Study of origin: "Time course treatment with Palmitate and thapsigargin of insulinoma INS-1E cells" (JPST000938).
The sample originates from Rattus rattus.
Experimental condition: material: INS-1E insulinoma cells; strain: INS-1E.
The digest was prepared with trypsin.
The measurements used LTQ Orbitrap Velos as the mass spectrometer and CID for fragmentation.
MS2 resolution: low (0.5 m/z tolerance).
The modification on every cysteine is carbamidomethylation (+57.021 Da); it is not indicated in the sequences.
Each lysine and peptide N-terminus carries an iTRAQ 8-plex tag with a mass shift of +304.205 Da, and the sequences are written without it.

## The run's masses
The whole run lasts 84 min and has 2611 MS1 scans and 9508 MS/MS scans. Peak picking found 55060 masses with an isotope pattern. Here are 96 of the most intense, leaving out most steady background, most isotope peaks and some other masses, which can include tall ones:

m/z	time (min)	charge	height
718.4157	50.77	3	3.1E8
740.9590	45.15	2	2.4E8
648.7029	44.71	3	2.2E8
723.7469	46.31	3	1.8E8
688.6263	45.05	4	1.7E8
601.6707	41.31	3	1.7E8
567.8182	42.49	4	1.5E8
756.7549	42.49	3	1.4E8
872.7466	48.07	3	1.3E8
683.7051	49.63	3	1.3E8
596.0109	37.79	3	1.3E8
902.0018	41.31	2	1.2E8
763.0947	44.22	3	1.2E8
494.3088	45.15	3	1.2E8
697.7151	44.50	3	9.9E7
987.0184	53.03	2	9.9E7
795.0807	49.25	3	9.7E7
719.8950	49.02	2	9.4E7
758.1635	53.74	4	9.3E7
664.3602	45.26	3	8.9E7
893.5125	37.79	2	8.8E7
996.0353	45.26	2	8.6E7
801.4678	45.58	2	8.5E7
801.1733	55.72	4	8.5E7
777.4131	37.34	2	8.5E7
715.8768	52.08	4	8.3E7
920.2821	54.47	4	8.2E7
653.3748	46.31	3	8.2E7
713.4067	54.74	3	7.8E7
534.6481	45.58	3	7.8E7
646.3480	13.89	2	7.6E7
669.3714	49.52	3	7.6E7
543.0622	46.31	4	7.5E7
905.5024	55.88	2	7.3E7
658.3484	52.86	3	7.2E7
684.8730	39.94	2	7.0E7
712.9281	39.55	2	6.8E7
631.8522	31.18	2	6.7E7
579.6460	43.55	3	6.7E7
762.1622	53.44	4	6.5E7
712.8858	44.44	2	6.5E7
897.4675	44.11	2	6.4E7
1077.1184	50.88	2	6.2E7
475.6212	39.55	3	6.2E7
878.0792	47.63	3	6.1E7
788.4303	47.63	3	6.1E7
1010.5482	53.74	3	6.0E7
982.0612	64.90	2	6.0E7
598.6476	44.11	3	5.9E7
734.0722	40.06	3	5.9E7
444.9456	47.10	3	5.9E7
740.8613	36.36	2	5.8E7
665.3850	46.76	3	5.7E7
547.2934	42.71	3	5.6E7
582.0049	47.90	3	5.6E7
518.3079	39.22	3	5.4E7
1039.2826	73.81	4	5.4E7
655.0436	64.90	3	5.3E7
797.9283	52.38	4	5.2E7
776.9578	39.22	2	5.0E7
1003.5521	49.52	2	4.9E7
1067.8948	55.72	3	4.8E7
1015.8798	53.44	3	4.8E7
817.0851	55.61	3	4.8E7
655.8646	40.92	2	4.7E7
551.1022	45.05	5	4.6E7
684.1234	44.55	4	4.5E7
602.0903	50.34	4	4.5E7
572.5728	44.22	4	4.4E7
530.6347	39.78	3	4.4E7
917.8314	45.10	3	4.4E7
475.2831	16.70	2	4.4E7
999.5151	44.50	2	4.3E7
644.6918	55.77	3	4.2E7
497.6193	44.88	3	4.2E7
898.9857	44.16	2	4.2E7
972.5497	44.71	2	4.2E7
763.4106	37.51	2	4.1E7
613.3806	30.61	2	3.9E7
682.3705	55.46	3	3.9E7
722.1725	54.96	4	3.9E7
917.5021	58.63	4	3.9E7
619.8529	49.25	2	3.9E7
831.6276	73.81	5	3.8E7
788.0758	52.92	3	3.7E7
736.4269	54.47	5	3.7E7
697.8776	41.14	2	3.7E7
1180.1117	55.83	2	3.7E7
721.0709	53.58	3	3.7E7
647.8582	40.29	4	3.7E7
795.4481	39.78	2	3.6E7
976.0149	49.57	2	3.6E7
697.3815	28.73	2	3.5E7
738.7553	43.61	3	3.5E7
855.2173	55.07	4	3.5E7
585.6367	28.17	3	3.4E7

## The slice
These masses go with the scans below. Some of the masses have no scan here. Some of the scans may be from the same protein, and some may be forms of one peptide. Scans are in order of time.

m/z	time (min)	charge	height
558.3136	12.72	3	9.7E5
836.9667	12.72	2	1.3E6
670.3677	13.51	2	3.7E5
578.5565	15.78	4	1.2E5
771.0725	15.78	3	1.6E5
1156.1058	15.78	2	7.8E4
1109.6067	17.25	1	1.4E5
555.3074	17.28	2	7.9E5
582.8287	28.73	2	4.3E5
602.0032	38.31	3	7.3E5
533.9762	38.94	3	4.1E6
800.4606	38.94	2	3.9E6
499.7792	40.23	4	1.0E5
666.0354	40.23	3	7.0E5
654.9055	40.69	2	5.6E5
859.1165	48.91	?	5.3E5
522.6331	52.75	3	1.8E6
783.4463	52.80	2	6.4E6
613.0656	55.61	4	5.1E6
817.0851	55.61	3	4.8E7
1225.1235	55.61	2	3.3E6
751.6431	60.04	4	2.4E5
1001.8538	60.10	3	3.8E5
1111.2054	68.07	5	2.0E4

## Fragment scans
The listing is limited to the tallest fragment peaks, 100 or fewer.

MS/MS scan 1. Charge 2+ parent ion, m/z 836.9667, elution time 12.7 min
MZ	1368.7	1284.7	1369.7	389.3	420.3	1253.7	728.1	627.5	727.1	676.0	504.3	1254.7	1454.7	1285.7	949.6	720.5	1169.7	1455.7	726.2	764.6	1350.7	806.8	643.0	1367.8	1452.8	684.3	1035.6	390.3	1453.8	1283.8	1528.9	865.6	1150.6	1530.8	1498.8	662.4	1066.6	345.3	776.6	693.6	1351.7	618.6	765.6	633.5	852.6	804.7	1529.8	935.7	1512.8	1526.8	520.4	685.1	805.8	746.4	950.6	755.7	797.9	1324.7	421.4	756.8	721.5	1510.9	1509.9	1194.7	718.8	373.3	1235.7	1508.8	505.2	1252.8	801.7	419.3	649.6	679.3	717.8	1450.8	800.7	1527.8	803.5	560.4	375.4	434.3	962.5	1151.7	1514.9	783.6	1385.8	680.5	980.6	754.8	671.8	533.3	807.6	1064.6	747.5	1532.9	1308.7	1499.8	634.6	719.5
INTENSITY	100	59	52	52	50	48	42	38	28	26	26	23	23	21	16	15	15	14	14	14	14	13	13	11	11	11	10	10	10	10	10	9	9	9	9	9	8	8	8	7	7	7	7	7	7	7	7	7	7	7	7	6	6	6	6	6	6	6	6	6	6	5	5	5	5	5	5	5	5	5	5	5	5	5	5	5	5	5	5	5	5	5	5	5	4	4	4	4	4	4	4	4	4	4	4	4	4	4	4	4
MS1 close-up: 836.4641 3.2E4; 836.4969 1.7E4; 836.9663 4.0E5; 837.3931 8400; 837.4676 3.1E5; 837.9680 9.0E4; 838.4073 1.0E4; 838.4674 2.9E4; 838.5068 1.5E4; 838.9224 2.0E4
Putative peptide: DKTSEDTIR
Confidence in the match: very strong, 99%
Protein: Ribosome-recycling factor, mitochondrial (Mrrf, Q5RKI9, Rattus norvegicus)
Interpreted peaks: 389.3 = y3+; 390.3 = y3+ M+1; 420.3 = b1+; 421.4 = b1+ M+1; 504.3 = y4+; 505.2 = y4+ M+1; 627.5 = y8++; 633.5 = y5+; 643.0 = b6++; 720.5 = y6+; 721.5 = y6+ M+1; 803.5 = y7-H2O+; 852.6 = b2+; 935.7 = b3-H2O+; 1169.7 = b5+; 1235.7 = y8-H2O+; 1253.7 = y8+; 1254.7 = y8+ M+1; 1284.7 = b6+; 1285.7 = b6+ M+1; 1367.8 = b7-H2O+; 1368.7 = b7-NH3+; 1369.7 = b7-NH3+ M+1; 1385.8 = b7+; 1498.8 = b8+; 1499.8 = b8+ M+1

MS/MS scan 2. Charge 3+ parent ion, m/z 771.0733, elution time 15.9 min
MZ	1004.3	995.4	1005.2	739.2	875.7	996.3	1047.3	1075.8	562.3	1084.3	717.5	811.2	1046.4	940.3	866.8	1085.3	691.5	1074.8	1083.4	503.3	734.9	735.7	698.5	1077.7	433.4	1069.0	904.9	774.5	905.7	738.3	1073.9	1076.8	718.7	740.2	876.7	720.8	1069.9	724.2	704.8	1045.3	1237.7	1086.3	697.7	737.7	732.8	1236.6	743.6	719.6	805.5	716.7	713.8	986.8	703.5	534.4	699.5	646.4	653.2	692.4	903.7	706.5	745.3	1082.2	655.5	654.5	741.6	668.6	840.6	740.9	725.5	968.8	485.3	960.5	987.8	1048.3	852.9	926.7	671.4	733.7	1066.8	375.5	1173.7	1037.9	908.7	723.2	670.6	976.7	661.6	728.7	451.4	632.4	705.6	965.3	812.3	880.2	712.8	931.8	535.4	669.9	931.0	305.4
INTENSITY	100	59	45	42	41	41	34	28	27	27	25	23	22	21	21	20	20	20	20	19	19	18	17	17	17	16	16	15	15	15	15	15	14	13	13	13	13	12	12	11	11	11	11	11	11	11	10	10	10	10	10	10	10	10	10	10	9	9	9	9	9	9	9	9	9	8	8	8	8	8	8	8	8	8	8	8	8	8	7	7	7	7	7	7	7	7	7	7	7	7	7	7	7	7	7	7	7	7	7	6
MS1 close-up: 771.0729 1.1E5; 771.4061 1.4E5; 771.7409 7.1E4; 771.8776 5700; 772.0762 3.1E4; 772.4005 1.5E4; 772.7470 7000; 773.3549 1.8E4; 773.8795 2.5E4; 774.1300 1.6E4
Putative peptide: QEEREKEAAEQAER
Confidence in the match: very strong, 99%
Protein: SWI/SNF-related matrix-associated actin-dependent regulator of chromatin subfamily E member 1 (Smarce1, Q56A18, Rattus norvegicus)
Interpreted peaks: 433.4 = b1+; 485.3 = y4-H2O+; 503.3 = y4+; 534.4 = a2+; 562.3 = b2+; 632.4 = y5+; 668.6 = y9++; 691.5 = b3+; 692.4 = b3+ M+1; 703.5 = y6+; 774.5 = y7+; 811.2 = y11++; 840.6 = b9++; 875.7 = y12++; 903.7 = y8+; 940.3 = y13++; 976.7 = b5+; 1004.3 = b12++

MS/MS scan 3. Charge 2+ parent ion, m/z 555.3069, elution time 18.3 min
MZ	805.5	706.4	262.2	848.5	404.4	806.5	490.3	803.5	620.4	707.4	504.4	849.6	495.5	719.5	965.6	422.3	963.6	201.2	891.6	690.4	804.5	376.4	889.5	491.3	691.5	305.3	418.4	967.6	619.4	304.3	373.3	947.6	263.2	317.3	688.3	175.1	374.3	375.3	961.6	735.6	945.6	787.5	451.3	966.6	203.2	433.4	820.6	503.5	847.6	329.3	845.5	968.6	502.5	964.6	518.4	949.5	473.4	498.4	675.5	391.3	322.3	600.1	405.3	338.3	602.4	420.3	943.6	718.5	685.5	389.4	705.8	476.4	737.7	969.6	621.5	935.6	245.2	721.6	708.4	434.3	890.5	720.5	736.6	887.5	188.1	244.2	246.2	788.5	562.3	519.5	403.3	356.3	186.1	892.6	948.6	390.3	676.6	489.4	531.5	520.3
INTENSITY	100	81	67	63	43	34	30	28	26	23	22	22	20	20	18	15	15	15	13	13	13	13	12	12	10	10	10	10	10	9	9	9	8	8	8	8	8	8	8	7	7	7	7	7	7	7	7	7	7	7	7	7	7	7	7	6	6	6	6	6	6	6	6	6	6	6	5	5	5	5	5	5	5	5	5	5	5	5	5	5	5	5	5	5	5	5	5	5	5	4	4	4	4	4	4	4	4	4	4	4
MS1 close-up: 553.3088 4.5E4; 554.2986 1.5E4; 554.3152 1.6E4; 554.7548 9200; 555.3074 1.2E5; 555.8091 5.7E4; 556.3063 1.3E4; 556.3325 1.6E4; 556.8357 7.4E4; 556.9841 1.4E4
Putative peptide: VSEVESR
Confidence in the match: strong, 85%
Alternative assignments: anything else - very weak, 15%
Protein: Exportin-4 (Xpo4, A0ABK0LER7, Rattus norvegicus)
Interpreted peaks: 175.1 = y1+; 245.2 = y2-NH3+; 262.2 = y2+; 373.3 = y3-H2O+; 376.4 = a1+; 391.3 = y3+; 404.4 = b1+; 405.3 = b1+ M+1; 490.3 = y4+; 619.4 = y5+; 620.4 = b3+; 621.5 = b3+ M+1; 706.4 = y6+; 707.4 = y6+ M+1; 719.5 = b4+; 720.5 = b4+ M+1; 848.5 = b5+; 849.6 = b5+ M+1; 935.6 = b6+

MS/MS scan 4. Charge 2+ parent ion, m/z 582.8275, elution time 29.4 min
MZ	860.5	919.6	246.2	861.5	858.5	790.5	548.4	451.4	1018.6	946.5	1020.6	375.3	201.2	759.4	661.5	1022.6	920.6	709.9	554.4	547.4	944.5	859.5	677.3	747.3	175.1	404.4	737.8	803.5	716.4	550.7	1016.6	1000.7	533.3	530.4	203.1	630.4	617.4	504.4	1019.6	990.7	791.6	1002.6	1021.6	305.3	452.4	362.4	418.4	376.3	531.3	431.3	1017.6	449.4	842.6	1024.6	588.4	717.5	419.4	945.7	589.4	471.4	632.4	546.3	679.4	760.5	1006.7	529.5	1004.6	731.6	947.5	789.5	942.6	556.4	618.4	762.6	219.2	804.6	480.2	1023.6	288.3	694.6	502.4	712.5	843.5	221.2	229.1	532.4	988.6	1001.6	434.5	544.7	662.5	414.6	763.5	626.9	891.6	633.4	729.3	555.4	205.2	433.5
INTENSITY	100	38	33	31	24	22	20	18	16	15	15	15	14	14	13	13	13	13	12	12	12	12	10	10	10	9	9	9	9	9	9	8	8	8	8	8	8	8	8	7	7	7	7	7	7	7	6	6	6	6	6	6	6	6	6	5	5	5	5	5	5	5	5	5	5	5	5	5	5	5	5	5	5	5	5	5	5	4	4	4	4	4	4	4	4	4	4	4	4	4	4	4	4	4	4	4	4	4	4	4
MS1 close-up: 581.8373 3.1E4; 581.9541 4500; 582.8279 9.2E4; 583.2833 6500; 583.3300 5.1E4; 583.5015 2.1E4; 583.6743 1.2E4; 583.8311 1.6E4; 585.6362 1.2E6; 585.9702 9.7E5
Putative peptide: GSVLEEAR
Confidence in the match: very strong, 99%
Protein: DDB1 and CUL4 associated factor 15 (Dcaf15, D3ZFW6, Rattus norvegicus)
Interpreted peaks: 175.1 = y1+; 246.2 = y2+; 362.4 = b1+; 375.3 = y3+; 431.3 = b2-H2O+; 449.4 = b2+; 504.4 = y4+; 530.4 = b3-H2O+; 548.4 = b3+; 617.4 = y5+; 661.5 = b4+; 662.5 = b4+ M+1; 716.4 = y6+; 790.5 = b5+; 791.6 = b5+ M+1; 803.5 = y7+; 804.6 = y7+ M+1; 891.6 = a6+; 919.6 = b6+; 920.6 = b6+ M+1; 990.7 = b7+

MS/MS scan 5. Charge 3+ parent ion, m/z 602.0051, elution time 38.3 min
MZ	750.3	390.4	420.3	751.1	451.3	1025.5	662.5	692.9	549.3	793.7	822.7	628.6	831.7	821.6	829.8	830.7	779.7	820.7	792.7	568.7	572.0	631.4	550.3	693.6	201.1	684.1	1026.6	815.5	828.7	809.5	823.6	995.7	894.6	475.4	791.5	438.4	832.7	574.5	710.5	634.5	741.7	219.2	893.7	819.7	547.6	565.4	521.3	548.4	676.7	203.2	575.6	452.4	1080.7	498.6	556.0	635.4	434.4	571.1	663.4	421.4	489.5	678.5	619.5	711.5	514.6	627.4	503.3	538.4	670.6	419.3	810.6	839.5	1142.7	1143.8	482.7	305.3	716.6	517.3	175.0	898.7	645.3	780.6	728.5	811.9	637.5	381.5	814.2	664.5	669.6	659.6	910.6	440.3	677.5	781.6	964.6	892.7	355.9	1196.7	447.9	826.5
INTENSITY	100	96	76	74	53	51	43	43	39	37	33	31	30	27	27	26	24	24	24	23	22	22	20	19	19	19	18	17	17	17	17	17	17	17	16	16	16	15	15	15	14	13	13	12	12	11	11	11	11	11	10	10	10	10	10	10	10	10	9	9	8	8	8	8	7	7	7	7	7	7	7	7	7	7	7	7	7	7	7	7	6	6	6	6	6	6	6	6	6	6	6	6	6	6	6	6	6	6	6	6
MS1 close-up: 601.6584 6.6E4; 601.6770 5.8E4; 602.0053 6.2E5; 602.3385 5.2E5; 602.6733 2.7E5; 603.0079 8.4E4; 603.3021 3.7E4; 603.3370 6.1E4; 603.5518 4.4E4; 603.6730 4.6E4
Putative peptide: DELFTDTKAR
Confidence in the match: very strong, 99%
Protein: Carnitine O-palmitoyltransferase 2, mitochondrial (Cpt2, P18886, Rattus norvegicus)
Interpreted peaks: 390.4 = y4++; 420.3 = b1+; 421.4 = b1+ M+1; 447.9 = y5++; 489.5 = y6-H2O++; 498.6 = y6++; 521.3 = a2+; 549.3 = b2+; 572.0 = y7++; 628.6 = y8++; 634.5 = a3+; 662.5 = b3+; 663.4 = b3+ M+1; 678.5 = y3+; 692.9 = y9++; 779.7 = y4+; 780.6 = y4+ M+1; 791.5 = b4-H2O+; 809.5 = b4+; 810.6 = b4+ M+1; 815.5 = b9++; 894.6 = y5+; 910.6 = b5+; 995.7 = y6+; 1025.5 = b6+; 1026.6 = b6+ M+1; 1142.7 = y7+

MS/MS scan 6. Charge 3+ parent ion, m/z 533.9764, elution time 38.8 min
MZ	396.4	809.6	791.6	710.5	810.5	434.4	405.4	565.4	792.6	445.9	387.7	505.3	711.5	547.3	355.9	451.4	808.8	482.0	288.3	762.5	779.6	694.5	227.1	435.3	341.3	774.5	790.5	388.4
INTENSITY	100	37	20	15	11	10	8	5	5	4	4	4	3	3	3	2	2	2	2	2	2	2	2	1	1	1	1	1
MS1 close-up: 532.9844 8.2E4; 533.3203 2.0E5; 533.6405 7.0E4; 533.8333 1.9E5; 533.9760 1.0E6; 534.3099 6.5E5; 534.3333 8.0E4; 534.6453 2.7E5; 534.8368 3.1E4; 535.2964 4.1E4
Putative peptide: ELYVPENK
Confidence in the match: very strong, 99%
Protein: Bifunctional 3'-phosphoadenosine 5'-phosphosulfate synthase 1 (Papss1, A0A0G2K0L0, Rattus norvegicus)
Interpreted peaks: 355.9 = b3++; 396.4 = y4++; 405.4 = b4++; 434.4 = b1+; 435.3 = b1+ M+1; 445.9 = y5++; 451.4 = y1+; 565.4 = y2+; 694.5 = y3+; 710.5 = b3+; 711.5 = b3+ M+1; 791.6 = y4+; 792.6 = y4+ M+1; 809.6 = b4+; 810.5 = b4+ M+1

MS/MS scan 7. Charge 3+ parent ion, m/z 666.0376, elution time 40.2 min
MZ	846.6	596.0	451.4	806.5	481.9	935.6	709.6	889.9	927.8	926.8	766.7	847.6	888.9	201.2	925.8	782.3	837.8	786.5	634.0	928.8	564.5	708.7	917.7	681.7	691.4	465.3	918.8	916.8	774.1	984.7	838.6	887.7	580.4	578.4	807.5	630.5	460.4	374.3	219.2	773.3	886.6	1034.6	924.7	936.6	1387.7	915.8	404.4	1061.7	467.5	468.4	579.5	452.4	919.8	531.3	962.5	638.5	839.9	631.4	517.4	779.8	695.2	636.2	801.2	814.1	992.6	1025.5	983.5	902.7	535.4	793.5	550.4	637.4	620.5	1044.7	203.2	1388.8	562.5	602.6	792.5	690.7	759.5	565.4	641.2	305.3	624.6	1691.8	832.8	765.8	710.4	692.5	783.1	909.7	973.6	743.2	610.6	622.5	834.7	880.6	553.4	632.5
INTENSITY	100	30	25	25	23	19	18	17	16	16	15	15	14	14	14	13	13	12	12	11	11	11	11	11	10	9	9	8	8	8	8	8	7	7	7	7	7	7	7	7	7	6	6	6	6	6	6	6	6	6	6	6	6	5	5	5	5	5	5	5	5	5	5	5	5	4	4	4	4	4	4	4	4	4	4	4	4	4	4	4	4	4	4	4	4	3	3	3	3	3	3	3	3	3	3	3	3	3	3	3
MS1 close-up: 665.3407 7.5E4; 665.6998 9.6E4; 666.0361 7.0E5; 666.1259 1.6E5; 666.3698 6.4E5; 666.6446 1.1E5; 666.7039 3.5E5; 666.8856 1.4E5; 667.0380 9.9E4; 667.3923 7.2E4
Putative peptide: CLLDRVPEEEK
Confidence in the match: very strong, 99%
Protein: Protein arginine N-methyltransferase 5 (Prmt5, A6KGU5, Rattus norvegicus)
Interpreted peaks: 451.4 = y1+; 452.4 = y1+ M+1; 465.3 = b1+; 481.9 = b5++; 550.4 = a2+; 562.5 = y2-H2O+; 578.4 = b2+; 580.4 = y2+; 596.0 = y7++; 691.4 = b3+; 708.7 = b9++; 766.7 = y10++; 806.5 = b4+; 807.5 = b4+ M+1; 935.6 = y5+; 936.6 = y5+ M+1; 1034.6 = y6+; 1061.7 = b6+

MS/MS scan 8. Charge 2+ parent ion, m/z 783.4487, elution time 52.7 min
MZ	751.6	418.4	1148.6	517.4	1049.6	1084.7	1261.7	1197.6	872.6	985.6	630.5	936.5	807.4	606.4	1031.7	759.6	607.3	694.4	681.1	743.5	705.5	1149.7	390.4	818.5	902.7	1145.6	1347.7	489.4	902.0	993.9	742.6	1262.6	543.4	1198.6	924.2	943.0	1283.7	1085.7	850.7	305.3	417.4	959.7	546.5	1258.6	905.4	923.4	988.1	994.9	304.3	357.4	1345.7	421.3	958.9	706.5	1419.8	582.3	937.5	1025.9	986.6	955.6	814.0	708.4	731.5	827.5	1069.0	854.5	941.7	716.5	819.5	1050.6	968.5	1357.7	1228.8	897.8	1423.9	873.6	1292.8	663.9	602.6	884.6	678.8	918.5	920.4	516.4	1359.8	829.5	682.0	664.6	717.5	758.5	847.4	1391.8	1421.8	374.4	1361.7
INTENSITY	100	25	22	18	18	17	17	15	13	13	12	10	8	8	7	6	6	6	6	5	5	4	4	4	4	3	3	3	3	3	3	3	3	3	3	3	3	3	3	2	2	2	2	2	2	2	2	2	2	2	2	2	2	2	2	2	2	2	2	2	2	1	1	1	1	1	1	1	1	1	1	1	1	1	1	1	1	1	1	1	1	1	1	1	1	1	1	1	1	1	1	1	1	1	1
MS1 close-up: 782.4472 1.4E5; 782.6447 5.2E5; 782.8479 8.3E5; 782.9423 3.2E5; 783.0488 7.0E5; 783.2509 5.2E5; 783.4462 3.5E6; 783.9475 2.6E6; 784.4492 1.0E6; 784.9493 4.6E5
Putative peptide: LVLELSGEM[Oxidation]VR
Confidence in the match: very strong, 99%
Protein: NADH dehydrogenase [ubiquinone] iron-sulfur protein 2, mitochondrial (Ndufs2, Q641Y2, Rattus norvegicus)
Interpreted peaks: 390.4 = a1+; 418.4 = b1+; 489.4 = a2+; 517.4 = b2+; 630.5 = b3+; 694.4 = y6+; 759.6 = b4+; 807.4 = y7+; 872.6 = b5+; 873.6 = b5+ M+1; 936.5 = y8+; 937.5 = y8+ M+1; 959.7 = b6+; 1031.7 = y9-H2O+; 1049.6 = y9+; 1050.6 = y9+ M+1; 1145.6 = b8+; 1148.6 = y10+; 1149.7 = y10+ M+1

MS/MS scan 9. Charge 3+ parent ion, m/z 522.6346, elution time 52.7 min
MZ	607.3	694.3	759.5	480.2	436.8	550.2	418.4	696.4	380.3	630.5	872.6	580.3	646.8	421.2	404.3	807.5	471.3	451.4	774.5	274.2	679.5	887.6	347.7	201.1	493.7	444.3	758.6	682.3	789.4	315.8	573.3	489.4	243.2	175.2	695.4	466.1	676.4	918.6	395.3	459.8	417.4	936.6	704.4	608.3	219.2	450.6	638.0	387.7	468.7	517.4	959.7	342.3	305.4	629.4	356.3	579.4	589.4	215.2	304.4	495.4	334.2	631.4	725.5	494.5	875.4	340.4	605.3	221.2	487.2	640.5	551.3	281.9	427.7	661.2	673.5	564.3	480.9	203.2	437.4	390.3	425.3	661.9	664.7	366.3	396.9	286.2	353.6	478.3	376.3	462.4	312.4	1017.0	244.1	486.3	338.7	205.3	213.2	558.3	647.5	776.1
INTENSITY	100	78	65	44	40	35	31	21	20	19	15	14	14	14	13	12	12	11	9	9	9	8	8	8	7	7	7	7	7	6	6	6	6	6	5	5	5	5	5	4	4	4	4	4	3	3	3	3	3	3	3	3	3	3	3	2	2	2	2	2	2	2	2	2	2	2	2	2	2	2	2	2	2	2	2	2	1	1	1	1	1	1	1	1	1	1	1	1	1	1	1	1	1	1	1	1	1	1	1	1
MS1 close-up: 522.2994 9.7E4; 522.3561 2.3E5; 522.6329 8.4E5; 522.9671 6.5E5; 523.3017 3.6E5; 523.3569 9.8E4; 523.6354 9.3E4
The same neutral mass as scan 8, at another charge and at about the same time. The peaks in common include scan 8's b2+, b3+, b4+, b5+, b6+, y6+, y7+ and y8+.
Putative peptide: LVLELSGEM[Oxidation]VR
Confidence in the match: very strong, 99%
Protein: NADH dehydrogenase [ubiquinone] iron-sulfur protein 2, mitochondrial (Ndufs2, Q641Y2, Rattus norvegicus)
Interpreted peaks: 175.2 = y1+; 274.2 = y2+; 304.4 = y5++; 347.7 = y6++; 380.3 = b4++; 404.3 = y7++; 418.4 = b1+; 421.2 = y3+; 436.8 = b5++; 468.7 = y8++; 471.3 = b6-H2O++; 480.2 = b6++; 489.4 = a2+; 517.4 = b2+; 550.2 = y4+; 551.3 = y4+ M+1; 573.3 = b8++; 607.3 = y5+; 608.3 = y5+ M+1; 630.5 = b3+; 631.4 = b3+ M+1; 646.8 = b9++; 676.4 = y6-H2O+; 694.3 = y6+; 695.4 = y6+ M+1; 696.4 = b10++; 759.5 = b4+; 789.4 = y7-H2O+; 807.5 = y7+; 872.6 = b5+; 936.6 = y8+; 959.7 = b6+

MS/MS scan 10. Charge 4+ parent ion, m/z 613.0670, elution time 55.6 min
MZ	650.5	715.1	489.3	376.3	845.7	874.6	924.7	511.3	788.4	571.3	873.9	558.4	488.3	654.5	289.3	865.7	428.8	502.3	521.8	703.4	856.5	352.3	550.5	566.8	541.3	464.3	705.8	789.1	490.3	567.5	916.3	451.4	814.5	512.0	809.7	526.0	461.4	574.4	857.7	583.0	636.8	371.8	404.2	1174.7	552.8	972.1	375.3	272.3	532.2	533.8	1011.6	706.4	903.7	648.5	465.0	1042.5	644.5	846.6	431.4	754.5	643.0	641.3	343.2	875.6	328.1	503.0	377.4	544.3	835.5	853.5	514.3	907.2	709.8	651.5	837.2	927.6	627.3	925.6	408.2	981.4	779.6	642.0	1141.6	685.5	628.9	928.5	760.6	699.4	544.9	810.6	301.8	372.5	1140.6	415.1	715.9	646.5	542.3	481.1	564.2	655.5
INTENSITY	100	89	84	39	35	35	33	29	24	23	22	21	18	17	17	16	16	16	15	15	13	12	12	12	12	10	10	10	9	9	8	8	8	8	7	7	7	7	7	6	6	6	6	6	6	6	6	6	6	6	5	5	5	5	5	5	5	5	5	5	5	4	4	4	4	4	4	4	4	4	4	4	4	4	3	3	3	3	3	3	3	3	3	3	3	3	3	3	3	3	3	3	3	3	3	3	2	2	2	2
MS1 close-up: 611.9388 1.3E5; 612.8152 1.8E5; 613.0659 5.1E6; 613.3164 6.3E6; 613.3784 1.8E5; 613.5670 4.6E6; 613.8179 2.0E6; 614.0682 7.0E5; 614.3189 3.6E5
Putative peptide: ALLTGNFESAVDLCLHDNR
Confidence in the match: very strong, 99%
Protein: Protein transport protein Sec31A (Sec31a, Q9Z2Q1, Rattus norvegicus)
Interpreted peaks: 289.3 = y2+; 352.3 = b4++; 376.3 = b1+; 377.4 = b1+ M+1; 404.2 = y3+; 461.4 = a2+; 464.3 = y7++; 489.3 = b2+; 490.3 = b2+ M+1; 511.3 = b7++; 521.8 = y8++; 541.3 = y4+; 542.3 = y4+ M+1; 571.3 = y9++; 650.5 = y11++; 654.5 = y5+ or y17+++; 703.4 = b4+; 705.8 = y12-H2O++; 715.1 = y12++; 760.6 = b5+; 788.4 = y13++; 814.5 = y6+; 845.7 = y14++; 856.5 = b6-H2O+; 873.9 = y15++; 874.6 = b6+; 875.6 = b6+ M+1; 924.7 = y16++; 927.6 = y7+; 1042.5 = y8+; 1141.6 = y9+

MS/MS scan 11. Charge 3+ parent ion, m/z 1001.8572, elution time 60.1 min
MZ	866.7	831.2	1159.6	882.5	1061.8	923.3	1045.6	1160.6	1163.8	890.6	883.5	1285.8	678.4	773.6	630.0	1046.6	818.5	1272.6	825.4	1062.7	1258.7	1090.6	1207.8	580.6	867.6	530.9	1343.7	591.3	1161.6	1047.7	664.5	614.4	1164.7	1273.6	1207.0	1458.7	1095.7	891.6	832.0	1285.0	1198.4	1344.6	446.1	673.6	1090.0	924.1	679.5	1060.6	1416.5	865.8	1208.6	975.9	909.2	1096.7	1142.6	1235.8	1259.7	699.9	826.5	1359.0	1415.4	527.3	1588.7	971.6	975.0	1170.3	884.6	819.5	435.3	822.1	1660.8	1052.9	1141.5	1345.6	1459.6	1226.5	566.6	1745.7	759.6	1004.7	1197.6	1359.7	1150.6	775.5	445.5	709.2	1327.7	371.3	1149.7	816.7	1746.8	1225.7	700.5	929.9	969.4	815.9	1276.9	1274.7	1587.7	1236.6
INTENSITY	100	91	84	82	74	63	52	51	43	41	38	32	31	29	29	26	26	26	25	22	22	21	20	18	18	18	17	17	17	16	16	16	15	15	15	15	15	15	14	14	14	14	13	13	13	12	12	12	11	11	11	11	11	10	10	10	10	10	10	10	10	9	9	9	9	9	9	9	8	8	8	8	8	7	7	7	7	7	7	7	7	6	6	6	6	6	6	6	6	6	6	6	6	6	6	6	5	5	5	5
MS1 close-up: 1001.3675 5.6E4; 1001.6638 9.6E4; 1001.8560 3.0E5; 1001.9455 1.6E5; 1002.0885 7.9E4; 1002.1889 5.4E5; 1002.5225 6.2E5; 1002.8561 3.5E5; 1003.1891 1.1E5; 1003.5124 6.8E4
Putative peptide: NRTVDIGVVSAEDALNYGFSGVM[Oxidation]LR
Confidence in the match: very strong, 99%
Protein: NADH dehydrogenase [ubiquinone] iron-sulfur protein 2, mitochondrial (Ndufs2, Q641Y2, Rattus norvegicus)
Interpreted peaks: 435.3 = y3+; 530.9 = b7++; 580.6 = b8++ or y10++; 591.3 = y5+; 630.0 = b9++; 673.6 = b10++; 678.4 = y6+; 679.5 = y6+ M+1; 773.6 = b12++; 775.5 = b4+; 822.1 = b13-H2O++; 825.4 = y7+; 826.5 = y7+ M+1; 831.2 = b13++; 866.7 = b14++; 882.5 = y8+; 883.5 = y8+ M+1; 890.6 = b5+; 891.6 = b5+ M+1; 923.3 = b15++ or y17++; 1045.6 = y9+; 1046.6 = y9+ M+1; 1060.6 = b7+; 1061.8 = b17++; 1090.0 = b18++; 1141.5 = y10-H2O+; 1142.6 = y10-NH3+; 1159.6 = y10+; 1160.6 = y10+ M+1; 1163.8 = b19++; 1235.8 = b21++; 1258.7 = b9+; 1259.7 = b9+ M+1; 1272.6 = y11+; 1273.6 = y11+ M+1; 1343.7 = y12+; 1344.6 = y12+ M+1; 1359.0 = b23++; 1415.4 = b24++; 1458.7 = y13+; 1459.6 = y13+ M+1; 1587.7 = y14+; 1660.8 = b13+; 1745.7 = y16+; 1746.8 = y16+ M+1

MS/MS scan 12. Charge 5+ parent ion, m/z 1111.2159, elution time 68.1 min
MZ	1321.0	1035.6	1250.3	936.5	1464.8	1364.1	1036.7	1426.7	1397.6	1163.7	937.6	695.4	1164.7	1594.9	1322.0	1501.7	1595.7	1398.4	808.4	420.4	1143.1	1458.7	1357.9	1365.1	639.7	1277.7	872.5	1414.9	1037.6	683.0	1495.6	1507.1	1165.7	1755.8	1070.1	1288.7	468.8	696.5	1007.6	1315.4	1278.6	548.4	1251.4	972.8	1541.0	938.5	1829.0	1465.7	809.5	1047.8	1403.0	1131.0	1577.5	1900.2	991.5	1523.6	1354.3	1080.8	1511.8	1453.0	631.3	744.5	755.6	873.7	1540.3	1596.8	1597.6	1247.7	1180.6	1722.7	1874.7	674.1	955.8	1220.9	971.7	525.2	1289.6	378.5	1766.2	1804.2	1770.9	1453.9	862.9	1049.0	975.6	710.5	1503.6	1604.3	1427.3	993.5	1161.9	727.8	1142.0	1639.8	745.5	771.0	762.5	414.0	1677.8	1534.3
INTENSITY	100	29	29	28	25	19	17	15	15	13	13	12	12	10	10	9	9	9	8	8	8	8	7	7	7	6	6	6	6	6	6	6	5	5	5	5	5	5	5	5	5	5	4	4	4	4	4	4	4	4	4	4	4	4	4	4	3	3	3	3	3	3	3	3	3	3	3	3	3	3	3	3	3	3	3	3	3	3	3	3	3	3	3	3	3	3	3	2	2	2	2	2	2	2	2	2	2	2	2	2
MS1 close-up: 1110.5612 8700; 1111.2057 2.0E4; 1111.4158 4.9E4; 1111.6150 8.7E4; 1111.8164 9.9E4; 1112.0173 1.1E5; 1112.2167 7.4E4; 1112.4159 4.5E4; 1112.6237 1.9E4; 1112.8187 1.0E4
Putative peptide: no reliable match

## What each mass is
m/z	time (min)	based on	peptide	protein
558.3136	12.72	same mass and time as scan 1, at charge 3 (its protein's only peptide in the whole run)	DKTSEDTIR	Mrrf (rests on one peptide)
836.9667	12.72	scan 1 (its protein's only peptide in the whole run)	DKTSEDTIR	Mrrf (rests on one peptide)
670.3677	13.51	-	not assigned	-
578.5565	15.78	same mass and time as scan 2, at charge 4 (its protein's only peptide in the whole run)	QEEREKEAAEQAER	Smarce1 (rests on one peptide)
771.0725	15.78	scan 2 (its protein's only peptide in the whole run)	QEEREKEAAEQAER	Smarce1 (rests on one peptide)
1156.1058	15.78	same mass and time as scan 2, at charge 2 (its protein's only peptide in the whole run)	QEEREKEAAEQAER	Smarce1 (rests on one peptide)
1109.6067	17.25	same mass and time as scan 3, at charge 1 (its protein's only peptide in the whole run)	VSEVESR	Xpo4 (rests on one peptide)
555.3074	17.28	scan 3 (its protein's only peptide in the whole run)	VSEVESR	Xpo4 (rests on one peptide)
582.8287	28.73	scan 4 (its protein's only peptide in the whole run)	GSVLEEAR	Dcaf15 (rests on one peptide)
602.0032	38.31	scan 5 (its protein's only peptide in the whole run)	DELFTDTKAR	Cpt2 (rests on one peptide)
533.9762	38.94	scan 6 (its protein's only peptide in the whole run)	ELYVPENK	Papss1 (rests on one peptide)
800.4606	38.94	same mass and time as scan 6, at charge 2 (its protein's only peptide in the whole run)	ELYVPENK	Papss1 (rests on one peptide)
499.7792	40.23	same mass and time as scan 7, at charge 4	CLLDRVPEEEK	Prmt5
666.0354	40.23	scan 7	CLLDRVPEEEK	Prmt5
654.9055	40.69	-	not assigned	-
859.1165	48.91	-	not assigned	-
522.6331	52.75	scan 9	LVLELSGEM[Oxidation]VR	Ndufs2
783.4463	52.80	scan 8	LVLELSGEM[Oxidation]VR	Ndufs2
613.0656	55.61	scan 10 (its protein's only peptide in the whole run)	ALLTGNFESAVDLCLHDNR	Sec31a (rests on one peptide)
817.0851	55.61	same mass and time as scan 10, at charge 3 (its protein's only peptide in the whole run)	ALLTGNFESAVDLCLHDNR	Sec31a (rests on one peptide)
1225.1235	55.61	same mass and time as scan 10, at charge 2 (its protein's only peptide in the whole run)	ALLTGNFESAVDLCLHDNR	Sec31a (rests on one peptide)
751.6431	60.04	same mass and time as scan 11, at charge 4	NRTVDIGVVSAEDALNYGFSGVM[Oxidation]LR	Ndufs2
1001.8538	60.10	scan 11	NRTVDIGVVSAEDALNYGFSGVM[Oxidation]LR	Ndufs2
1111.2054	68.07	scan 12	not assigned	-

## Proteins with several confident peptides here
- Scans 8, 9 and 11: 2 peptides of NADH dehydrogenase [ubiquinone] iron-sulfur protein 2, mitochondrial (Ndufs2, Q641Y2, Rattus norvegicus). These scans cover residues 97-107 and 270-294 of its 463 residues.